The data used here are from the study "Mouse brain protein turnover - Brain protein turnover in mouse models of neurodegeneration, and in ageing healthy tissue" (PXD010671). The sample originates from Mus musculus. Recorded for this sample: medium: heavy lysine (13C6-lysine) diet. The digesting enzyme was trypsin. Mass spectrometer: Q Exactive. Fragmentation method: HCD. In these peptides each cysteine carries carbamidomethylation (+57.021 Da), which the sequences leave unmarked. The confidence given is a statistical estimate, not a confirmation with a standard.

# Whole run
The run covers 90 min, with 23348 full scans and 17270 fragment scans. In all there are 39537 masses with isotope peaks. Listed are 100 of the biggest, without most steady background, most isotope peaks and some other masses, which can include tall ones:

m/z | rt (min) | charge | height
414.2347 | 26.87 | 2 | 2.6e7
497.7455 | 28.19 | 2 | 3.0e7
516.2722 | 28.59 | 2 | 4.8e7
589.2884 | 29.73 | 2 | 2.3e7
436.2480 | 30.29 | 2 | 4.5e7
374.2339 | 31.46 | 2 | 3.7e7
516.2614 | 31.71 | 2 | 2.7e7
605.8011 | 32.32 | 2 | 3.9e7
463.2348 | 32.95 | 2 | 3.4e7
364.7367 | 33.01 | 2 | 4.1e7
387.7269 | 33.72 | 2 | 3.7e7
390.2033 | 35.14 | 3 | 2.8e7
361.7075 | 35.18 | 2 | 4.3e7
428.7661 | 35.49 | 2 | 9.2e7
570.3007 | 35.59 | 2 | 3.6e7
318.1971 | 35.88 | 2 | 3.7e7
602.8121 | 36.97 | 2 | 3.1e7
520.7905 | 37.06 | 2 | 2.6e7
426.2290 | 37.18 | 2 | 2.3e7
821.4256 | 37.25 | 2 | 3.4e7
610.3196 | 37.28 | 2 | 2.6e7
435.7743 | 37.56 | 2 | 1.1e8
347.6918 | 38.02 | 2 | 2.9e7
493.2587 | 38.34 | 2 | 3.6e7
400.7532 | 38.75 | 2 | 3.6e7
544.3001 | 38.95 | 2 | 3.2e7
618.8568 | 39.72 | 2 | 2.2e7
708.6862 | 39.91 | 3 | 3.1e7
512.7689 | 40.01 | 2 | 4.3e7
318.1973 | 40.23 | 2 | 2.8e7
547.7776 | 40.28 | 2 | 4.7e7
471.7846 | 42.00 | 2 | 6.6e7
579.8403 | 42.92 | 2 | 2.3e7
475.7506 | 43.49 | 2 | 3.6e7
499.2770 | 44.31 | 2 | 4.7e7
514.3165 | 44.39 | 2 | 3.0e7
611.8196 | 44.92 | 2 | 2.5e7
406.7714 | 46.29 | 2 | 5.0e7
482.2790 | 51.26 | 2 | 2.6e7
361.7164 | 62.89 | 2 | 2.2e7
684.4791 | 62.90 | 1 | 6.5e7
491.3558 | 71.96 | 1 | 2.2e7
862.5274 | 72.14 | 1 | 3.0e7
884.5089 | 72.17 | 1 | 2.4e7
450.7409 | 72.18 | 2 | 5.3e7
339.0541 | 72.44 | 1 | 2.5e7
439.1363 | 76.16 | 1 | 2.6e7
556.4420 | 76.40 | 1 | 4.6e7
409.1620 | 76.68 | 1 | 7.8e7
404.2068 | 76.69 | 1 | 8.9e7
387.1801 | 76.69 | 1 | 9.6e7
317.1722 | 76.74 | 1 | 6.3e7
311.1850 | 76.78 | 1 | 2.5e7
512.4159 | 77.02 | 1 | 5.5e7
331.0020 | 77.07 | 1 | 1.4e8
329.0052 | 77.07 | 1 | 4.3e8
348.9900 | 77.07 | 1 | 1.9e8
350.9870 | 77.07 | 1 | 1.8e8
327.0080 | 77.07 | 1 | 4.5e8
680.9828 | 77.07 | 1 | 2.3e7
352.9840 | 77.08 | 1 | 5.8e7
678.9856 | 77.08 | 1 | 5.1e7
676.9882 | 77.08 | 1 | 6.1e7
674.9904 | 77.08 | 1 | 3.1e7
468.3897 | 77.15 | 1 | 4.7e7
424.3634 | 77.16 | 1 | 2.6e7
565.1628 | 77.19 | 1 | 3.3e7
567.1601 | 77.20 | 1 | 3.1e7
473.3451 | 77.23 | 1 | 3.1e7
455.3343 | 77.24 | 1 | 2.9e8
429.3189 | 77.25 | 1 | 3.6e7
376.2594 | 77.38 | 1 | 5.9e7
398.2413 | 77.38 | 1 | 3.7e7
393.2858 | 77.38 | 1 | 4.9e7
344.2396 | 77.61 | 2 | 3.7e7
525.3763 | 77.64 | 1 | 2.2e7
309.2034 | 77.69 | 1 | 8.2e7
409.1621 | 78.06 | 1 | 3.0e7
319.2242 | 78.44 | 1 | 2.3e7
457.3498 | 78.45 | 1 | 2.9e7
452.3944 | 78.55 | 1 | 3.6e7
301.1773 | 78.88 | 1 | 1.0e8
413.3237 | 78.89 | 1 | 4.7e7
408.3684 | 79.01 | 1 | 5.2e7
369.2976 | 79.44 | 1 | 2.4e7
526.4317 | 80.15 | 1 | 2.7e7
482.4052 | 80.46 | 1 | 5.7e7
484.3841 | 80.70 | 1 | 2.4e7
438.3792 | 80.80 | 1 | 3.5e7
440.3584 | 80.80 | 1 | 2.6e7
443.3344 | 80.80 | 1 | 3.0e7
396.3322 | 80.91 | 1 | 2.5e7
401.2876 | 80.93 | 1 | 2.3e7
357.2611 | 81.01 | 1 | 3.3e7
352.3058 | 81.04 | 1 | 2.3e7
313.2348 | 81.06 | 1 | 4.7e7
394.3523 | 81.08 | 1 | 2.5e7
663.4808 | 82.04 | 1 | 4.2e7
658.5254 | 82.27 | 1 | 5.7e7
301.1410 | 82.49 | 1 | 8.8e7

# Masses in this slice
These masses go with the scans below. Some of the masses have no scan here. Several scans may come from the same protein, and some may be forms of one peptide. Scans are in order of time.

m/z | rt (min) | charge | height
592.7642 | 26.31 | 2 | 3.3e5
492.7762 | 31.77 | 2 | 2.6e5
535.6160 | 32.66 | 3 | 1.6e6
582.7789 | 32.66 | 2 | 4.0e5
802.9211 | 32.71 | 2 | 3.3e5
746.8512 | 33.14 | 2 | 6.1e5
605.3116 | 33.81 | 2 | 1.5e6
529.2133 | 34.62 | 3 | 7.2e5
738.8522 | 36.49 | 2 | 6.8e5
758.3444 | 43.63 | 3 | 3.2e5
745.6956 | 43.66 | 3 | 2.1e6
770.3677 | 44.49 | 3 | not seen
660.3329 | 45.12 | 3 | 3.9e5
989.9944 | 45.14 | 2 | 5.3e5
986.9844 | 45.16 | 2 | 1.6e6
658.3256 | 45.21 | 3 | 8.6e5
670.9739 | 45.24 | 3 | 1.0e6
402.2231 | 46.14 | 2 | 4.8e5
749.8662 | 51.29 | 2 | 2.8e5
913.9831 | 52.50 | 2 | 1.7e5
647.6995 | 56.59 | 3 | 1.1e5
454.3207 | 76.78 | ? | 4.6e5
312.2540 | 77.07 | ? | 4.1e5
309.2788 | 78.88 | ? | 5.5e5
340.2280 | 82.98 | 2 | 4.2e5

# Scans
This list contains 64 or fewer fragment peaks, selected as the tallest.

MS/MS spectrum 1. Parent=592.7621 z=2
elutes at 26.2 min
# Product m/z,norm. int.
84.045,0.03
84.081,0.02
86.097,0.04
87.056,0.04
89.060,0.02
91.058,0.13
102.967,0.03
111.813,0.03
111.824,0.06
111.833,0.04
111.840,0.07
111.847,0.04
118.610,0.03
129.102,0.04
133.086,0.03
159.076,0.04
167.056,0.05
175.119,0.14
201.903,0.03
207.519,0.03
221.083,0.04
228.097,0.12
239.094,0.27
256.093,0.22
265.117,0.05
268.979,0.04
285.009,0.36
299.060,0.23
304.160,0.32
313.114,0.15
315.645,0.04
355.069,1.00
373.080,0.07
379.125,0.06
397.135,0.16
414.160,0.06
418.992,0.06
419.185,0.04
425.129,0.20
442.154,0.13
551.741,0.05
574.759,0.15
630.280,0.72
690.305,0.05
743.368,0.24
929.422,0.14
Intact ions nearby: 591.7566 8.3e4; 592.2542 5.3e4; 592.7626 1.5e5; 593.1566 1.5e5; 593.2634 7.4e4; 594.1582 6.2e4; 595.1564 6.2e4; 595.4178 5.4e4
Ion assignments: 84.045 imm(E-H2O); 86.097 imm(L/I); 87.056 imm(N); 175.119 y1+; 228.097 a2+; 256.093 b2+; 304.160 y2+; 313.114 b3+; 315.645 y5++; 414.160 a4+; 419.185 y3+; 425.129 b4-NH3+; 442.154 b4+; 630.280 y5+; 743.368 y6+; 929.422 y8+
Putative peptide: (+26)-DNGELPNDER - very likely

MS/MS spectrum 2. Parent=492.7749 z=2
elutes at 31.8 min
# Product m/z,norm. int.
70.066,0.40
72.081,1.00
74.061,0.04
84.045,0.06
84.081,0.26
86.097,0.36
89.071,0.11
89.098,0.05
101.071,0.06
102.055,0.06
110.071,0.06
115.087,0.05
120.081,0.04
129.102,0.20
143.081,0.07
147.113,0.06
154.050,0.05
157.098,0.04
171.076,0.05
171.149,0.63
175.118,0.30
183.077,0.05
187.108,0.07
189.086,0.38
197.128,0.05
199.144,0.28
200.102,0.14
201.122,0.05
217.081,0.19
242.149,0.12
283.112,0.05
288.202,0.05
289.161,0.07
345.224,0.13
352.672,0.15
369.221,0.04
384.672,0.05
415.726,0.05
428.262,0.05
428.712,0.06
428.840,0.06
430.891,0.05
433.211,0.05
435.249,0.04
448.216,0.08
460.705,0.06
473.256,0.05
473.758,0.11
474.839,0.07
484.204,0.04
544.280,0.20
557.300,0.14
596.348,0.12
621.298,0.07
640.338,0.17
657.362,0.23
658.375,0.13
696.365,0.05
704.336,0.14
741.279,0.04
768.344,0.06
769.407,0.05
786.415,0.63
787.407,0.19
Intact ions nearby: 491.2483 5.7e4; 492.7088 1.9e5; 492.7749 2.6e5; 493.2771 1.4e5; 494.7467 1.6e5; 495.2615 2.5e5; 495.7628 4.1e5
Ion assignments: 70.066 imm(P); 72.081 imm(V); 84.045 imm(E-H2O); 86.097 imm(L/I); 101.071 imm(Q); 102.055 imm(E); 171.149 a2+; 175.118 y1+; 199.144 b2+; 201.122 internal LS; 544.280 y5+; 640.338 y6-NH3+; 657.362 y6+; 696.365 b7-NH3+; 786.415 y7+
Putative peptide: VVELSQGPR - very likely

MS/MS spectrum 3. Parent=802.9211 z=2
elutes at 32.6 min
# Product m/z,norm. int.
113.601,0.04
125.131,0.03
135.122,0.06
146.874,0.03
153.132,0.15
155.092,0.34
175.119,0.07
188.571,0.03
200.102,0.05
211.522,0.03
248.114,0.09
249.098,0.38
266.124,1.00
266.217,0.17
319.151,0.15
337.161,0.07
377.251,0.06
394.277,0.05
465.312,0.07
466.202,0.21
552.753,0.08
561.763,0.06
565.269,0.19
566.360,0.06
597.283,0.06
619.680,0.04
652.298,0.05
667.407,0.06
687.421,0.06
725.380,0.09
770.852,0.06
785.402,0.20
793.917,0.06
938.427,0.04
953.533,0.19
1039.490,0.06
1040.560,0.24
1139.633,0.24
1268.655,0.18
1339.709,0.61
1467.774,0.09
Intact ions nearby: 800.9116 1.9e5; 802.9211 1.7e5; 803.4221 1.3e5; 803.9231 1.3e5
Ion assignments: 135.122 y1-H2O+; 153.132 y1+; 200.102 internal QA; 248.114 b2-H2O+; 249.098 b2-NH3+; 266.124 b2+; 266.217 y2+; 319.151 b3-H2O+; 337.161 b3+; 377.251 y3-NH3+; 394.277 y3+; 465.312 y4+; 466.202 b4+; 561.763 b11-H2O++; 565.269 b5+; 566.360 y5+; 597.283 b12-H2O++; 652.298 b6+; 667.407 y6+; 725.380 y14-H2O++; 793.917 precursor-H2O++; 938.427 b9+; 953.533 y9+; 1039.490 b10+; 1040.560 y10+; 1139.633 y11+; 1268.655 y12+; 1339.709 y13+; 1467.774 y14+
Putative peptide: HQAEVSGTQTTAQLK(+6) - near certain

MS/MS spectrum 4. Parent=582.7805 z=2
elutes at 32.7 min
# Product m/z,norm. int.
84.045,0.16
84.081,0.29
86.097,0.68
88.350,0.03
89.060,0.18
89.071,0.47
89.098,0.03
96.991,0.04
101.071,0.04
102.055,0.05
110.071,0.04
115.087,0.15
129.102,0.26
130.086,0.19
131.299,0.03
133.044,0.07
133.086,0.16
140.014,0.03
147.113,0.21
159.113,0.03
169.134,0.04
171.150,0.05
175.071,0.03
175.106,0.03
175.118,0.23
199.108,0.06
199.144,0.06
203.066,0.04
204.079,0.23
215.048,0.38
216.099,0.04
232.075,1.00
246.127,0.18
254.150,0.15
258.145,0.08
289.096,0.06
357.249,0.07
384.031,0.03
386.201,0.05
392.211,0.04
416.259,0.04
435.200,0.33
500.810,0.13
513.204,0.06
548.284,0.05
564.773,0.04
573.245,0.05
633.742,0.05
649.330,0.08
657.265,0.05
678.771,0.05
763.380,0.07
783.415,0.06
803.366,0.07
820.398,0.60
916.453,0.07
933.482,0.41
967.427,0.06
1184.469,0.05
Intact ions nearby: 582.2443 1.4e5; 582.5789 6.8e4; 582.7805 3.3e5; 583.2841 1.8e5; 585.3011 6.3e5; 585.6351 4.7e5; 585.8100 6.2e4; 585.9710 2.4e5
Ion assignments: 84.045 imm(Q-NH3); 84.081 imm(K-NH3); 86.097 imm(L/I); 101.071 imm(Q); 129.102 y1-H2O+; 130.086 y1-NH3+; 133.044 imm(C(cam)); 147.113 y1+; 204.079 a2+; 216.099 internal NT; 232.075 b2+; 258.145 y2-NH3+; 289.096 internal CQ; 386.201 internal IGNT; 435.200 y3+; 548.284 y4+; 649.330 y5+; 763.380 y6+; 803.366 y7-NH3+; 820.398 y7+; 916.453 y8-NH3+; 933.482 y8+
Putative peptide: ACIGNTLCQK - near certain

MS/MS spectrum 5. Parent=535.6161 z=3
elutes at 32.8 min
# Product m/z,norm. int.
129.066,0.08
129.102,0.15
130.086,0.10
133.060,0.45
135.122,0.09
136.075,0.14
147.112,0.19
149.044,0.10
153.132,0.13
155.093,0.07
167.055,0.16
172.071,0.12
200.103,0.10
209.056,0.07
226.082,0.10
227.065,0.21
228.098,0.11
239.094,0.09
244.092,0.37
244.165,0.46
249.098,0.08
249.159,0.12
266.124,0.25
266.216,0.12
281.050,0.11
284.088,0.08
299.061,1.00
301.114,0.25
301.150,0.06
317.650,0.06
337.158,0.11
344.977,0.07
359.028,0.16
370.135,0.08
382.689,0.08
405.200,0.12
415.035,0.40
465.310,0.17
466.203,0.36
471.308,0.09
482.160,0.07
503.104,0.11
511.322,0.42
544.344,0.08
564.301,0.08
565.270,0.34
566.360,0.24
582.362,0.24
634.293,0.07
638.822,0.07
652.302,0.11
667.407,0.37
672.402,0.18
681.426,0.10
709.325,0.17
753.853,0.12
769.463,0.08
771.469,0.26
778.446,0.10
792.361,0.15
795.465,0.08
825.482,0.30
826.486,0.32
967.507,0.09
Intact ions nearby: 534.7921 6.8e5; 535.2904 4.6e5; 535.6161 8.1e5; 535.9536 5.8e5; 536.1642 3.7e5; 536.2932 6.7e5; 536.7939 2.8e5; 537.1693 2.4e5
Same neutral mass as scan 3, at another charge and at about the same time. Shared peaks include that scan's b4+, b5+, b6+, y1+, y2+, y4+, y5+ and y6+.
Ion assignments: 135.122 y1-H2O+; 153.132 y1+; 249.098 b2-NH3+; 266.124 b2+; 266.216 y2+; 301.150 internal TAQ; 317.650 b6-H2O++; 337.158 b3+; 465.310 y4+; 466.203 b4+; 565.270 b5+; 566.360 y5+; 634.293 b6-H2O+; 652.302 b6+; 667.407 y6+; 709.325 b7+; 792.361 b8-H2O+; 795.465 y7+
Putative peptide: HQAEVSGTQTTAQLK(+6) - near certain

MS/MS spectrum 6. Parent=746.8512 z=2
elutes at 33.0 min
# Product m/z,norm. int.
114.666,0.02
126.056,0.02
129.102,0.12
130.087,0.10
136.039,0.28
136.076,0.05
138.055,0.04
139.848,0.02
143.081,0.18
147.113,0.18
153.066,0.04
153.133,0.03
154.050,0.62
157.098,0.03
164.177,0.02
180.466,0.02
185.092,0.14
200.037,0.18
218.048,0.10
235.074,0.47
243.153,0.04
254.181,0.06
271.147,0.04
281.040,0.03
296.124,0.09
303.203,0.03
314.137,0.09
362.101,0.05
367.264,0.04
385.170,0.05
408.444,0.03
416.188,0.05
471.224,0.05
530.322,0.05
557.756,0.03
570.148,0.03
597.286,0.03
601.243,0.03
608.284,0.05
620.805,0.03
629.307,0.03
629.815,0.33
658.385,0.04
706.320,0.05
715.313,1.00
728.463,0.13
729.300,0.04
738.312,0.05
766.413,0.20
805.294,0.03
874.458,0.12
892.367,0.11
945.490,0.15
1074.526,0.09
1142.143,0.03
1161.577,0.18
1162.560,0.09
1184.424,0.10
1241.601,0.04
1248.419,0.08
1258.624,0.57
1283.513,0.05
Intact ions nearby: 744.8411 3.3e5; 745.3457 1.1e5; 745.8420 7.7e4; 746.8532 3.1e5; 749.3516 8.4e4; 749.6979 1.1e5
Ion assignments: 136.076 imm(Y); 153.133 y1+; 235.074 b2+; 254.181 y2+; 296.124 internal PSE-H2O; 314.137 internal PSE; 367.264 y3+; 385.170 internal PSEA; 530.322 y4+; 601.243 internal PSEASE; 620.805 y11-H2O++; 629.815 y11++; 658.385 y5+; 874.458 y7+; 945.490 y8+; 1074.526 y9+; 1161.577 y10+; 1241.601 y11-NH3+; 1258.624 y11+
Putative peptide: SM(ox)PSEASEQYLTK(+6) - near certain

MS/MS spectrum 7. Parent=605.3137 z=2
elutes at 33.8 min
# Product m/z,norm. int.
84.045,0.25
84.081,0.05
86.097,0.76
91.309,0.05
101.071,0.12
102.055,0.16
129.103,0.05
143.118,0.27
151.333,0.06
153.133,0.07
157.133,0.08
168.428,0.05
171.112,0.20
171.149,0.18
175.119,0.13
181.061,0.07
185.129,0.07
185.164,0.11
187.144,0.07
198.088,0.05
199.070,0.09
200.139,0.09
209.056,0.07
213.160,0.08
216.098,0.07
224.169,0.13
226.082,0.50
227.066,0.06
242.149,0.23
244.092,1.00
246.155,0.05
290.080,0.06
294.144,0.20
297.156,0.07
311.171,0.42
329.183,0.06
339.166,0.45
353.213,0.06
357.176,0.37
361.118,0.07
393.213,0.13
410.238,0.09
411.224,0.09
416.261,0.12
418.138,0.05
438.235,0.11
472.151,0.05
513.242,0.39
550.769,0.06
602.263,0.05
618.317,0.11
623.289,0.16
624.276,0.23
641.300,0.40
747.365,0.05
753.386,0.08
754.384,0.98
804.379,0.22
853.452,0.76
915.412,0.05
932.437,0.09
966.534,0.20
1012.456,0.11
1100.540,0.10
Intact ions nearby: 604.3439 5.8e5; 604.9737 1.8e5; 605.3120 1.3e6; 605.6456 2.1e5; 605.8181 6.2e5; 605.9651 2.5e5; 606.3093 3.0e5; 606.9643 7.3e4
Ion assignments: 84.045 imm(E-H2O); 86.097 imm(L/I); 101.071 imm(Q); 102.055 a1+; 153.133 y1+; 185.164 internal IV-CO; 213.160 internal IV; 216.098 a2+; 224.169 y2+; 226.082 b2-H2O+; 227.066 b2-NH3+; 242.149 internal IQ; 244.092 b2+; 290.080 internal CE; 329.183 a3+; 339.166 b3-H2O+; 353.213 y3+; 357.176 b3+; 361.118 internal CEA; 418.138 internal QCE; 438.235 b4-H2O+; 513.242 y4+; 623.289 y5-H2O+; 624.276 y5-NH3+; 641.300 y5+; 754.384 y6+; 853.452 y7+; 966.534 y8+
Putative peptide: ENIVIQCEAK(+6) - near certain

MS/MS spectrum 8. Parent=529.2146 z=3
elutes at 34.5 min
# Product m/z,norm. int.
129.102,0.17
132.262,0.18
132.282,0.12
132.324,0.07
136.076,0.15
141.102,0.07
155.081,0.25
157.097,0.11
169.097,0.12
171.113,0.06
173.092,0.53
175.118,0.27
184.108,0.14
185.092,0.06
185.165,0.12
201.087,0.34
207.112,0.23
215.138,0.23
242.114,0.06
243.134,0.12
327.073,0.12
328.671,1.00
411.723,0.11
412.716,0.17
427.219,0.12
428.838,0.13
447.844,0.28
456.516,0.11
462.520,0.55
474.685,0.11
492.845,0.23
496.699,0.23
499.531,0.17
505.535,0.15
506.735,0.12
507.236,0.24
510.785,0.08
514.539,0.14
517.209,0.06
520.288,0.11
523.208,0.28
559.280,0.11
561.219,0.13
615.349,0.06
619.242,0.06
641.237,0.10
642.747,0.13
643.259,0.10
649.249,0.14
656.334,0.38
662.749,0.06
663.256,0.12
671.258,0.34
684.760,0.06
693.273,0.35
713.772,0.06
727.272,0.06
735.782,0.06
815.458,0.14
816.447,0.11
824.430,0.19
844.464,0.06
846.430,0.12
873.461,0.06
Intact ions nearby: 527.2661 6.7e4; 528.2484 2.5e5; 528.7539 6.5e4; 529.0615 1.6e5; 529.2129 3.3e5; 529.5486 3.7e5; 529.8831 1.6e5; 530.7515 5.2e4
Ion assignments: 136.076 imm(Y); 173.092 a2+; 175.118 y1+; 201.087 b2+; 428.838 y10+++; 462.520 y11+++; 505.535 y12+++; 507.236 y4+; 523.208 precursor-H2O+++; 561.219 y9++; 642.747 y10++; 684.760 y11-NH3++; 693.273 y11++
Putative peptide: AETYEGVYQCTAR + a calcium ion in place of two protons (+37.947 Da) (site open) - long shot

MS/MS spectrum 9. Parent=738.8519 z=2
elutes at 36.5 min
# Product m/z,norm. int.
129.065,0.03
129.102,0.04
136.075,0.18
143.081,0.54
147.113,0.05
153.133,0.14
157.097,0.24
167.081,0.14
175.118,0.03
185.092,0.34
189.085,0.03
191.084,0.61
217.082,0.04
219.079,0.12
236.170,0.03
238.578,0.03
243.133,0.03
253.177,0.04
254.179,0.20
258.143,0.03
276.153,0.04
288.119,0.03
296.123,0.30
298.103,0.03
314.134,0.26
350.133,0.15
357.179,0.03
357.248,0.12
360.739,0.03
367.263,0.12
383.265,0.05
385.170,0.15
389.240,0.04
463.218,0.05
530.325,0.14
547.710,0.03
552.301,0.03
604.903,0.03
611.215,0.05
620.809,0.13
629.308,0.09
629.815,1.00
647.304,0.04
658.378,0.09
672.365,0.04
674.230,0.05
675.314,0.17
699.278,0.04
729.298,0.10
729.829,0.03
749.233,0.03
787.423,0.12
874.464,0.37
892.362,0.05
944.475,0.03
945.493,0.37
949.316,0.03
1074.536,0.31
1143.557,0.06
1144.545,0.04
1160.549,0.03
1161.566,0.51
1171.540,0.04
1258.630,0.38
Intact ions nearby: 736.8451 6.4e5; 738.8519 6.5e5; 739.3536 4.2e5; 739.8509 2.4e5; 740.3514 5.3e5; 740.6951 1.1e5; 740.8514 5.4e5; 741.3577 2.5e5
Compared with scan 6, the neutral mass is about 16.00 Da lighter. Shared peaks include scan 6's y4+, y5+, y7+, y8+, y9+, y10+, y11+ and y11++. Moved by the same mass: scan 6's b2+ to 219.079.
Ion assignments: 136.075 imm(Y); 153.133 y1+; 157.097 internal PS-CO; 167.081 internal PS-H2O; 185.092 internal PS; 189.085 internal SE-CO; 191.084 a2+; 217.082 internal SE; 219.079 b2+; 236.170 y2-H2O+; 254.179 y2+; 288.119 internal SEA; 296.123 internal PSE-H2O; 314.134 internal PSE; 367.263 y3+; 385.170 internal PSEA; 530.325 y4+; 620.809 y11-H2O++; 629.815 y11++; 658.378 y5+; 787.423 y6+; 874.464 y7+; 945.493 y8+; 1074.536 y9+; 1143.557 y10-H2O+; 1144.545 y10-NH3+; 1161.566 y10+; 1258.630 y11+
Putative peptide: SMPSEASEQYLTK(+6) - near certain

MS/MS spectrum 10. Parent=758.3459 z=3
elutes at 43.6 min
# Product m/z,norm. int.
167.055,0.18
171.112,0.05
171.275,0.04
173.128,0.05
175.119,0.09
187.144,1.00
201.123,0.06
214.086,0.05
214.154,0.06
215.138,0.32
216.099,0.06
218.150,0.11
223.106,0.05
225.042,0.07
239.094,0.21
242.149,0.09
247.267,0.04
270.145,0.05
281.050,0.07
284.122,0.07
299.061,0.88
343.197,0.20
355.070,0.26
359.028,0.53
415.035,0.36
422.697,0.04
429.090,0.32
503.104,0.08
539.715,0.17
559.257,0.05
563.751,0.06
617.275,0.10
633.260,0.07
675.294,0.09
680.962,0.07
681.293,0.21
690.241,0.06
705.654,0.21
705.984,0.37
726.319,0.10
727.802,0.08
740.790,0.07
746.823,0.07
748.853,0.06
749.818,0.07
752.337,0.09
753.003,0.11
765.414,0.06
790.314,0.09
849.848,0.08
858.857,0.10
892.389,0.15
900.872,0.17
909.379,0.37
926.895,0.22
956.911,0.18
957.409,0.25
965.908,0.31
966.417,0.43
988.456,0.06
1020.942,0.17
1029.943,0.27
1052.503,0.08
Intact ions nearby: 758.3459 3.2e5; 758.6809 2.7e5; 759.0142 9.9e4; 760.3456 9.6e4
Ion assignments: 187.144 a2+; 201.123 y2-NH3+; 215.138 b2+; 218.150 y2+; 343.197 b3+; 617.275 b11++; 740.790 y13++; 752.337 precursor-H2O+++; 790.314 y14++; 849.848 y15-H2O++; 858.857 y15++; 900.872 y16-NH3++; 909.379 y16++; 956.911 y17-H2O++; 957.409 y17-NH3++; 965.908 y17++; 966.417 y17++ M+1; 1020.942 y18-H2O++; 1029.943 y18++
Putative peptide: TLQITHVSEADSGNYQCIAK plus a potassium ion in place of a proton (+37.956 Da), site not determined - toss-up

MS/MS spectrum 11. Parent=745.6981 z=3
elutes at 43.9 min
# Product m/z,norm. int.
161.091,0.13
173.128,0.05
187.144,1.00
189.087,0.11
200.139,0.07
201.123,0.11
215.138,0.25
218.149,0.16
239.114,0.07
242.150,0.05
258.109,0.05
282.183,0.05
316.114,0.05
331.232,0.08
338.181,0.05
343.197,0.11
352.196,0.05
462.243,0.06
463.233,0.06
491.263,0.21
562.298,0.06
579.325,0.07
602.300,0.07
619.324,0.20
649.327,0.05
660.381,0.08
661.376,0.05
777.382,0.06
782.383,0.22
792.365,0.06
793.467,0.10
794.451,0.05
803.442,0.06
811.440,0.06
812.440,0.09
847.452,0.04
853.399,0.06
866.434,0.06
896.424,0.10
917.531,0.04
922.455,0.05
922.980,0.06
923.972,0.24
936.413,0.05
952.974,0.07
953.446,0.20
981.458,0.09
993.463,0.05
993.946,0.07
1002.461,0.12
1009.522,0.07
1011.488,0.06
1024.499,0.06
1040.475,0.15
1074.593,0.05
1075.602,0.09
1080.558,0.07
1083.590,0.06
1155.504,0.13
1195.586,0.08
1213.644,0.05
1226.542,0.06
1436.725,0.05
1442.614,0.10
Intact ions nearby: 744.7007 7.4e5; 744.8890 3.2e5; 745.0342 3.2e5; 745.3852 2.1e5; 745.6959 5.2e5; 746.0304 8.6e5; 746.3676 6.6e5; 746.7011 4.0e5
Ion assignments: 187.144 a2+; 200.139 y2-H2O+; 201.123 y2-NH3+; 215.138 b2+; 218.149 y2+; 239.114 internal TH; 242.150 internal LQ; 316.114 internal EAD; 331.232 y3+; 338.181 internal THV; 343.197 b3+; 352.196 internal ITH; 491.263 y4+; 602.300 y5-NH3+; 619.324 y5+; 782.383 y6+; 896.424 y7+; 936.413 y8-NH3+; 953.446 y8+; 1002.461 y18-NH3++; 1009.522 b9+; 1040.475 y9+; 1080.558 b10+; 1155.504 y10+; 1195.586 b11+; 1226.542 y11+; 1442.614 y13+
Putative peptide: TLQITHVSEADSGNYQCIAK - near certain

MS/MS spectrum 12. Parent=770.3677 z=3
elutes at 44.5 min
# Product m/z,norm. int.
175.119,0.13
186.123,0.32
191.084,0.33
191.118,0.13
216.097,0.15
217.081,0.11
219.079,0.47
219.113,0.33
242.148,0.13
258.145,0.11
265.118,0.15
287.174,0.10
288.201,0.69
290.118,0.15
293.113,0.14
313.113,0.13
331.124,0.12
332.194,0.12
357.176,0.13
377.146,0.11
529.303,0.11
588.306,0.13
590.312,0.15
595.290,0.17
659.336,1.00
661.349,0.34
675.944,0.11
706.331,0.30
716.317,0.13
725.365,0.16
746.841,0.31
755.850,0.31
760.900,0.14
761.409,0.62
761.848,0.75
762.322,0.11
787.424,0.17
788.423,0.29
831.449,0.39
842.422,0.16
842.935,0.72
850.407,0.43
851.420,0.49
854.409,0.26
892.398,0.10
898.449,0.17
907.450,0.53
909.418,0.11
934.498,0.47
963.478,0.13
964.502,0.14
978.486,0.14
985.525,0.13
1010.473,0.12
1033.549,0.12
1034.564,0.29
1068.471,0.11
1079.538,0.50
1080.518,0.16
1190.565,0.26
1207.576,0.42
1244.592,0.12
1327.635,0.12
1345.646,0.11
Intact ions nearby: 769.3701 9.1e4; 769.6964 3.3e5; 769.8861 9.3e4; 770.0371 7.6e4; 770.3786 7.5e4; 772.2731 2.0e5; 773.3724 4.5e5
Ion assignments: 175.119 y1+; 191.084 a2+; 219.079 b2+; 288.201 y2+; 290.118 b3+; 377.146 b4+; 588.306 y5+; 725.365 y6+; 854.409 y7+; 909.418 y16++; 1080.518 y20++; 1244.592 y10+; 1327.635 y11-H2O+; 1345.646 y11+
Putative peptide: M(ox)AASLNAGETTYNLEHANDLR via the M+2 peak - near certain

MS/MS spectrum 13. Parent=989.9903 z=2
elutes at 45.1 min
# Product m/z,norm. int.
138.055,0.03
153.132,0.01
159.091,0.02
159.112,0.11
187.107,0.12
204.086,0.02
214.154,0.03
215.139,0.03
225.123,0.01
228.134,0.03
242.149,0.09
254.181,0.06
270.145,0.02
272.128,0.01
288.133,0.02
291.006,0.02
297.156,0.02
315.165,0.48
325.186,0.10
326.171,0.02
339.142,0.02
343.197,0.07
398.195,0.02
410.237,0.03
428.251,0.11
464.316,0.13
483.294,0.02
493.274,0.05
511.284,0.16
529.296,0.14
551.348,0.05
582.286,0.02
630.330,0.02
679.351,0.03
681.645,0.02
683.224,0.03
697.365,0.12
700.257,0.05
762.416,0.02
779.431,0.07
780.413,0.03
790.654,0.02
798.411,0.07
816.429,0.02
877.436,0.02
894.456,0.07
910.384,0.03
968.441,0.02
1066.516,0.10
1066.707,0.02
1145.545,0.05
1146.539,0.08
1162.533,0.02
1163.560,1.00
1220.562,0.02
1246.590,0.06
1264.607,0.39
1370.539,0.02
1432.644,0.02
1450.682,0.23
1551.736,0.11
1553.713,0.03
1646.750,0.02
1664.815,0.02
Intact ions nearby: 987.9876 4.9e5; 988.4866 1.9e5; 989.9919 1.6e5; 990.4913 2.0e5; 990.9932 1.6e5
Ion assignments: 153.132 y1+; 159.091 imm(W); 159.112 a2+; 187.107 b2+; 214.154 internal QL-CO; 215.139 internal LT; 228.134 internal VQ; 242.149 internal QL; 254.181 y2+; 288.133 internal TW; 297.156 b3-H2O+; 315.165 b3+; 325.186 internal QLT-H2O; 343.197 internal QLT; 410.237 b4-H2O+; 428.251 b4+; 464.316 y4+; 511.284 b5-H2O+; 529.296 b5+; 551.348 y5+; 582.286 y11++; 697.365 b6-H2O+; 779.431 y7+; 798.411 b7-H2O+; 816.429 b7+; 877.436 y8-NH3+; 894.456 y8+; 1066.516 y10+; 1145.545 y11-H2O+; 1146.539 y11-NH3+; 1163.560 y11+; 1246.590 y12-H2O+; 1264.607 y12+; 1450.682 y13+; 1551.736 y14+; 1664.815 y15+
Putative peptide: SVQLTWTPGDDNNSPITK(+6) - near certain

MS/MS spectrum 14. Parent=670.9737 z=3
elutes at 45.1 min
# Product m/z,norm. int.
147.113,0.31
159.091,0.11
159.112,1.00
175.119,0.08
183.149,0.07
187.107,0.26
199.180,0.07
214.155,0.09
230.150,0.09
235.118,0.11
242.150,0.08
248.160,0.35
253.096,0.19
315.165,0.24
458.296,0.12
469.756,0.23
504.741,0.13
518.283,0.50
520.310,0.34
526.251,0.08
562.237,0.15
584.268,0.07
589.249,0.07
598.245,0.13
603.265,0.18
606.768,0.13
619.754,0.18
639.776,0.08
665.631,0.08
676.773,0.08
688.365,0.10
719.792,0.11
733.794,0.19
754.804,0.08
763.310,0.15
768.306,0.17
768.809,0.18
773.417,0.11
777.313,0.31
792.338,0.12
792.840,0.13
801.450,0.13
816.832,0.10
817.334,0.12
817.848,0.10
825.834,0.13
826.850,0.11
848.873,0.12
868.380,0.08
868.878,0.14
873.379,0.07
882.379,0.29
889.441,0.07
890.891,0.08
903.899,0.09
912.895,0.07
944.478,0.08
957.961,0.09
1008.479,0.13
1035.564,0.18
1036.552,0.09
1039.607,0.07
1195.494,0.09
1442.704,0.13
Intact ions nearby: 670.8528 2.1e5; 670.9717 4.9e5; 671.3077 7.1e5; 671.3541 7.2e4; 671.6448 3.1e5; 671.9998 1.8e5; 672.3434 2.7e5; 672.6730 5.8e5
Ion assignments: 147.113 y1+; 159.091 imm(W); 159.112 a2+; 187.107 b2+; 230.150 y2-H2O+; 248.160 y2+; 315.165 b3+; 458.296 y4+; 589.249 y11-H2O++; 598.245 y11++; 639.776 y12-H2O++; 773.417 y7+; 792.338 y14++; 792.840 y14++ M+1; 848.873 y15++; 903.899 y16-H2O++; 912.895 y16++; 1195.494 y11+
Putative peptide: SVQLTWTPGDDNNSPITK + a calcium ion in place of two protons (+37.947 Da) (site open) - toss-up

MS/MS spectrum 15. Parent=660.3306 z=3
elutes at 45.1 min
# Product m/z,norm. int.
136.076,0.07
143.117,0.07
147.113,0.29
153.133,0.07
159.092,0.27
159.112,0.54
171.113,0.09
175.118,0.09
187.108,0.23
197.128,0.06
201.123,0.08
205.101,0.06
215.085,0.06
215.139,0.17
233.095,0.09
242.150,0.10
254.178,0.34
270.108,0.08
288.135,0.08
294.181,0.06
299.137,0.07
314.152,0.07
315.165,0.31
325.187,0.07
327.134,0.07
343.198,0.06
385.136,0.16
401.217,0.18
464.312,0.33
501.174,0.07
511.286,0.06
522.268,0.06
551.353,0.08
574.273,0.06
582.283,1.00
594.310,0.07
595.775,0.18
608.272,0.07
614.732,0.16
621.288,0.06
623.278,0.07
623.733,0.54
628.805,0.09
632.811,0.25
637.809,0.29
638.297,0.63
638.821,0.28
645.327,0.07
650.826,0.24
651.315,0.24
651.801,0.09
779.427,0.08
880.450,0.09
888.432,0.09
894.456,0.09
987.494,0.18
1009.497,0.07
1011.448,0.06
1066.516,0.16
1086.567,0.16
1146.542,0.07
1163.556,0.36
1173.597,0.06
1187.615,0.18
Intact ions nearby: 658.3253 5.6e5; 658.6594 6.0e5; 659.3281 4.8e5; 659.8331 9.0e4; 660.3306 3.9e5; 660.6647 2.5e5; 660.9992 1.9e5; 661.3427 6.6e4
The same neutral mass as scan 13, at another charge and at about the same time. The peaks in common include scan 13's y2+, y4+, y5+, y7+, y8+, y10+, y11+ and y11++.
Ion assignments: 153.133 y1+; 159.092 imm(W); 159.112 a2+; 187.108 b2+; 197.128 internal LT-H2O; 215.139 internal LT; 242.150 internal QL; 254.178 y2+; 270.108 internal PGD; 288.135 internal TW; 315.165 b3+; 325.187 internal QLT-H2O; 343.198 internal QLT; 385.136 internal PGDD; 401.217 internal LTW; 464.312 y4+; 511.286 b5-H2O+; 551.353 y5+; 582.283 y11++; 632.811 y12++; 779.427 y7+; 888.432 y16-NH3++; 894.456 y8+; 1009.497 y9+; 1066.516 y10+; 1146.542 y11-NH3+; 1163.556 y11+
Putative peptide: SVQLTWTPGDDNNSPITK(+6) - near certain

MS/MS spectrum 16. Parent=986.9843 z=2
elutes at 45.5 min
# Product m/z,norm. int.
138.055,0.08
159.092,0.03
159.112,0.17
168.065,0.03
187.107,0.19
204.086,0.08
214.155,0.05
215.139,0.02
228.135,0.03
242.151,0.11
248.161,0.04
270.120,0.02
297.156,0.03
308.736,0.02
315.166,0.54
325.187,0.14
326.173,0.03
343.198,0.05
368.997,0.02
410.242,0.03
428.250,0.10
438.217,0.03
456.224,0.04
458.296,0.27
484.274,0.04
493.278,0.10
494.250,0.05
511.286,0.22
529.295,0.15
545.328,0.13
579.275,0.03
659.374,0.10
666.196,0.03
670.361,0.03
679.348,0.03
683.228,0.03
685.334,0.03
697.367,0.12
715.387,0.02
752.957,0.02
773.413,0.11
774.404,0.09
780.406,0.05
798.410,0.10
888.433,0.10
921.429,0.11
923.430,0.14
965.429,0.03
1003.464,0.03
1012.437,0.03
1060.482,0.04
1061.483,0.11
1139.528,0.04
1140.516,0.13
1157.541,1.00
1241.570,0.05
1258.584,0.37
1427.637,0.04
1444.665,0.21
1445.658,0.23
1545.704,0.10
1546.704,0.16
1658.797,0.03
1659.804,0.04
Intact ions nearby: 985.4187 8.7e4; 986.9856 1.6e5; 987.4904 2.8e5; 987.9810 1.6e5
Against scan 13, the neutral mass is about 6.01 Da lighter. Shared peaks include that scan's b2+, b3+, b4+ and b5+. Moved by the same mass: that scan's y2+ to 248.161, y4+ to 458.296, y5+ to 545.328, y7+ to 773.413, y8+ to 888.433.
Ion assignments: 159.092 imm(W); 159.112 a2+; 187.107 b2+; 214.155 internal QL-CO; 215.139 internal LT; 228.135 internal VQ; 242.151 internal QL; 248.161 y2+; 297.156 b3-H2O+; 315.166 b3+; 325.187 internal QLT-H2O; 343.198 internal QLT; 410.242 b4-H2O+; 428.250 b4+; 458.296 y4+; 511.286 b5-H2O+; 529.295 b5+; 545.328 y5+; 579.275 y11++; 659.374 y6+; 697.367 b6-H2O+; 773.413 y7+; 798.410 b7-H2O+; 888.433 y8+; 1003.464 y9+; 1060.482 y10+; 1139.528 y11-H2O+; 1140.516 y11-NH3+; 1157.541 y11+; 1241.570 y12-NH3+; 1258.584 y12+; 1427.637 y13-NH3+; 1444.665 y13+; 1445.658 y13+ M+1; 1545.704 y14+; 1546.704 y14+ M+1; 1658.797 y15+; 1659.804 y15+ M+1
Putative peptide: SVQLTWTPGDDNNSPITK - near certain

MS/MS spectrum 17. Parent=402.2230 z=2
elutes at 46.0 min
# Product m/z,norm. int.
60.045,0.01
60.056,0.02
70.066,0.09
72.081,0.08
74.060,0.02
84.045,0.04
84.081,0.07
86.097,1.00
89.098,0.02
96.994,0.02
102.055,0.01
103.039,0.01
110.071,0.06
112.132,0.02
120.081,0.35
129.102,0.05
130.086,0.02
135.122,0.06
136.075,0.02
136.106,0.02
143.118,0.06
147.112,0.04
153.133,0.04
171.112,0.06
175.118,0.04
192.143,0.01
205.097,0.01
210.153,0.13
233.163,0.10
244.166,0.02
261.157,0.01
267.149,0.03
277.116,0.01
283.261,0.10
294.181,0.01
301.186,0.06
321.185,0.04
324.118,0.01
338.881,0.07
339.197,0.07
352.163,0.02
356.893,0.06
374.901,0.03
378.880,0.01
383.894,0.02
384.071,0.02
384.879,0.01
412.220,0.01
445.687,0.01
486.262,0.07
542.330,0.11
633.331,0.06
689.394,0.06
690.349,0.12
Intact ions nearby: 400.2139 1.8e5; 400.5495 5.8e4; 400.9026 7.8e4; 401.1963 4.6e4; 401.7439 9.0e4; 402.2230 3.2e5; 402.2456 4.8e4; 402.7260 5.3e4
Ion assignments: 84.045 imm(E-H2O); 86.097 imm(L/I); 102.055 imm(E); 120.081 imm(F); 135.122 y1-H2O+; 136.106 y1-NH3+; 143.118 a2+; 153.133 y1+; 171.112 b2+; 192.143 y2-H2O+; 205.097 internal GF; 210.153 y2+; 277.116 internal FE; 321.185 y3-H2O+; 339.197 y3+; 352.163 internal GFF; 486.262 y4+; 633.331 y5+; 690.349 y6+
Putative peptide: LGFFEGK(+6) - near certain

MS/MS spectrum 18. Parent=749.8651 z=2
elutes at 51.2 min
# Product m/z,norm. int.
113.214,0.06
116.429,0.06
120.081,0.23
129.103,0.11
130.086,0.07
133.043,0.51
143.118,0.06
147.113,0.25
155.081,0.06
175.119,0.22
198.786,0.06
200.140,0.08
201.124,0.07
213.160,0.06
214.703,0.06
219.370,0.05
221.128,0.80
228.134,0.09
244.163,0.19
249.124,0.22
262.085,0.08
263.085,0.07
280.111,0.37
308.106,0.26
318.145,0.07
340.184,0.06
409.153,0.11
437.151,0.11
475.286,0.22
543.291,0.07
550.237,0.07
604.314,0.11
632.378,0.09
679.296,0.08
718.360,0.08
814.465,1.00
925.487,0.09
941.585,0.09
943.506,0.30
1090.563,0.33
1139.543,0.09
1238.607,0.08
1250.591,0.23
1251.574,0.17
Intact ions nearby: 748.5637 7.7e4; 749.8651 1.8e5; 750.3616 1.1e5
Ion assignments: 120.081 imm(F); 129.103 y1-H2O+; 130.086 y1-NH3+; 133.043 imm(C(cam)); 147.113 y1+; 221.128 a2+; 249.124 b2+; 280.111 internal FC-CO; 308.106 internal FC; 340.184 internal EPL; 409.153 b3+; 475.286 y4+; 814.465 y7+; 925.487 y8-H2O+; 943.506 y8+; 1090.563 y9+; 1250.591 y10+
Putative peptide: TFCFEPLESQIK - near certain

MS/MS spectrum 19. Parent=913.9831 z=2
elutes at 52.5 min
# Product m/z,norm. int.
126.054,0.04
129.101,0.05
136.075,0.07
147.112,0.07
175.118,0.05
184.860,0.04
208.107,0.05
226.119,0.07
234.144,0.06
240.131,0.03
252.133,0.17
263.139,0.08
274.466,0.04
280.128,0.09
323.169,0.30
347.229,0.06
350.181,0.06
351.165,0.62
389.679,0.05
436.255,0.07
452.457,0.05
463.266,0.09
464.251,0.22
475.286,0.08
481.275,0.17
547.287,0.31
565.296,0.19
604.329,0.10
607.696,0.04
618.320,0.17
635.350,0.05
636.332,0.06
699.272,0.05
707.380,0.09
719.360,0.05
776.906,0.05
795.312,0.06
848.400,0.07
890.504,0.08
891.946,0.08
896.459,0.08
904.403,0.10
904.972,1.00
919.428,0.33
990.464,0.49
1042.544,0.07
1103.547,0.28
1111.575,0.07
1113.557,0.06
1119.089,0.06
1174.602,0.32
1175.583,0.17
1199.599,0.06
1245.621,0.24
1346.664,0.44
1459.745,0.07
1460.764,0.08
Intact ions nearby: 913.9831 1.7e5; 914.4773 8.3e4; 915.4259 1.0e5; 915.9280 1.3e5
Ion assignments: 129.101 y1-H2O+; 147.112 y1+; 208.107 b2-H2O+; 226.119 b2+; 234.144 y2+; 280.128 b3-NH3+; 347.229 y3+; 350.181 b4-H2O+; 351.165 b4-NH3+; 463.266 b5-H2O+; 464.251 b5-NH3+; 475.286 y4+; 481.275 b5+; 565.296 b6-NH3+; 604.329 y5+; 635.350 b7-H2O+; 636.332 b7-NH3+; 707.380 b8-NH3+; 719.360 y6+; 848.400 y7+; 890.504 b10-H2O+; 904.972 precursor-H2O++; 919.428 y8+; 990.464 y9+; 1103.547 y10+; 1174.602 y11+; 1245.621 y12+; 1346.664 y13+; 1459.745 y14+
Putative peptide: QPAALTAALAAEDEQLSK - near certain

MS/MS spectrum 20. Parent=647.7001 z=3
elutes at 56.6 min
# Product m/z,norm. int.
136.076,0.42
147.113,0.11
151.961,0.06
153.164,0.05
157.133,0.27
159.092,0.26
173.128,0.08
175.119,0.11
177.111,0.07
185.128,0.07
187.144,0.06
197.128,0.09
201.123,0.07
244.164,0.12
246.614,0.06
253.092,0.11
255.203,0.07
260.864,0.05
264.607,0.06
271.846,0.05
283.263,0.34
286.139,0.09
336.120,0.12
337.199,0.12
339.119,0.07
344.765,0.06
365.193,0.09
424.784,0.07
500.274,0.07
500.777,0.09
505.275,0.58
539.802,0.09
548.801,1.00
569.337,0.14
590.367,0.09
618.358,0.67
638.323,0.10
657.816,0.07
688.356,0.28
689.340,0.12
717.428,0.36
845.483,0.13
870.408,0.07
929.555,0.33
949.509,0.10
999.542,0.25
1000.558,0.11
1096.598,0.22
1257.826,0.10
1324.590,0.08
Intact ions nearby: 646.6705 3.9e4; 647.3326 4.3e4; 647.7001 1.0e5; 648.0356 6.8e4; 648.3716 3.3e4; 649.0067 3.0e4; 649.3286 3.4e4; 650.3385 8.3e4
Ion assignments: 147.113 y1+; 244.164 y2+; 253.092 internal HD; 500.274 y9++; 500.777 y9++ M+1; 505.275 b4+; 548.801 y10++; 590.367 a5+; 618.358 b5+; 688.356 y6+; 717.428 b6+; 845.483 b7+; 999.542 y9+; 1096.598 y10+
Putative peptide: (+26)-LLHDLVQPPTITQQSPK - likely

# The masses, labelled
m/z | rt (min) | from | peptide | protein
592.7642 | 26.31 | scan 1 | (+26)-DNGELPNDER | Nrcam
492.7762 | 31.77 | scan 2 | VVELSQGPR | Usp35
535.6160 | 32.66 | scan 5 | HQAEVSGTQTTAQLK(+6) | Nrcam
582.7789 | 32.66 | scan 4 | ACIGNTLCQK | Uba6
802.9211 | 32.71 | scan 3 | HQAEVSGTQTTAQLK(+6) | Nrcam
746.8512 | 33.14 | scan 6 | SM(ox)PSEASEQYLTK(+6) | Nrcam
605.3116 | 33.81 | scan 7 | ENIVIQCEAK(+6) | Nrcam
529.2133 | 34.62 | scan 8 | AETYEGVYQCTAR, carrying a calcium ion in place of two protons (+37.947 Da) at an undetermined site (only a guess) | Nrcam, if the peptide is right
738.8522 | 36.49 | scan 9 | SMPSEASEQYLTK(+6) | Nrcam
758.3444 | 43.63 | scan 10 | TLQITHVSEADSGNYQCIAK, carrying a potassium ion in place of a proton (+37.956 Da) at an undetermined site (only a guess) | Nrcam, if the peptide is right
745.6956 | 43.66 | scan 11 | TLQITHVSEADSGNYQCIAK | Nrcam
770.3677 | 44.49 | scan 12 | M(ox)AASLNAGETTYNLEHANDLR via the M+2 peak | Rbsn
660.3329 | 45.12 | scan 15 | SVQLTWTPGDDNNSPITK(+6) | Nrcam
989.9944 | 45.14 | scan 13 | SVQLTWTPGDDNNSPITK(+6) | Nrcam
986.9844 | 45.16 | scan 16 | SVQLTWTPGDDNNSPITK | Nrcam
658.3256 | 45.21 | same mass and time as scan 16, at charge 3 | SVQLTWTPGDDNNSPITK | Nrcam
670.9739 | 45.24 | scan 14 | SVQLTWTPGDDNNSPITK plus a calcium ion in place of two protons (+37.947 Da), site not determined (only a guess) | Nrcam, if the peptide is right
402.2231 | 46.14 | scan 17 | LGFFEGK(+6) | Map4
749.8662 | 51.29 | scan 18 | TFCFEPLESQIK | Uba6
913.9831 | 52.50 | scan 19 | QPAALTAALAAEDEQLSK | Map4
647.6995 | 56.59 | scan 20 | (+26)-LLHDLVQPPTITQQSPK (uncertain) | a variant or close relative of Nrcam, if the peptide is right
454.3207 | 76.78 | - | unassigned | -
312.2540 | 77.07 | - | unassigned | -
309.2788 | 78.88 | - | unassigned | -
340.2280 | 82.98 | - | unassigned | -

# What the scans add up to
- Scans 1, 3, 5, 6, 7, 9, 11, 13, 15 and 16: 6 peptides of Neuronal cell adhesion molecule (Nrcam, Q810U4). These scans cover residues 56-65, 318-337, 578-587, 656-673, 690-704 and 724-736 of its 1256 residues. Scans 8, 10, 14 and 20 may belong here too.
- Scans 4 and 18: 2 peptides of Ubiquitin-like modifier-activating enzyme 6 (Uba6, Q8C7R4). These scans cover residues 296-307 and 448-457 of its 1053 residues.
- Scans 17 and 19: 2 peptides of Microtubule-associated protein (Map4, E9PZ43). These scans cover residues 7-24 and 81-87 of its 933 residues.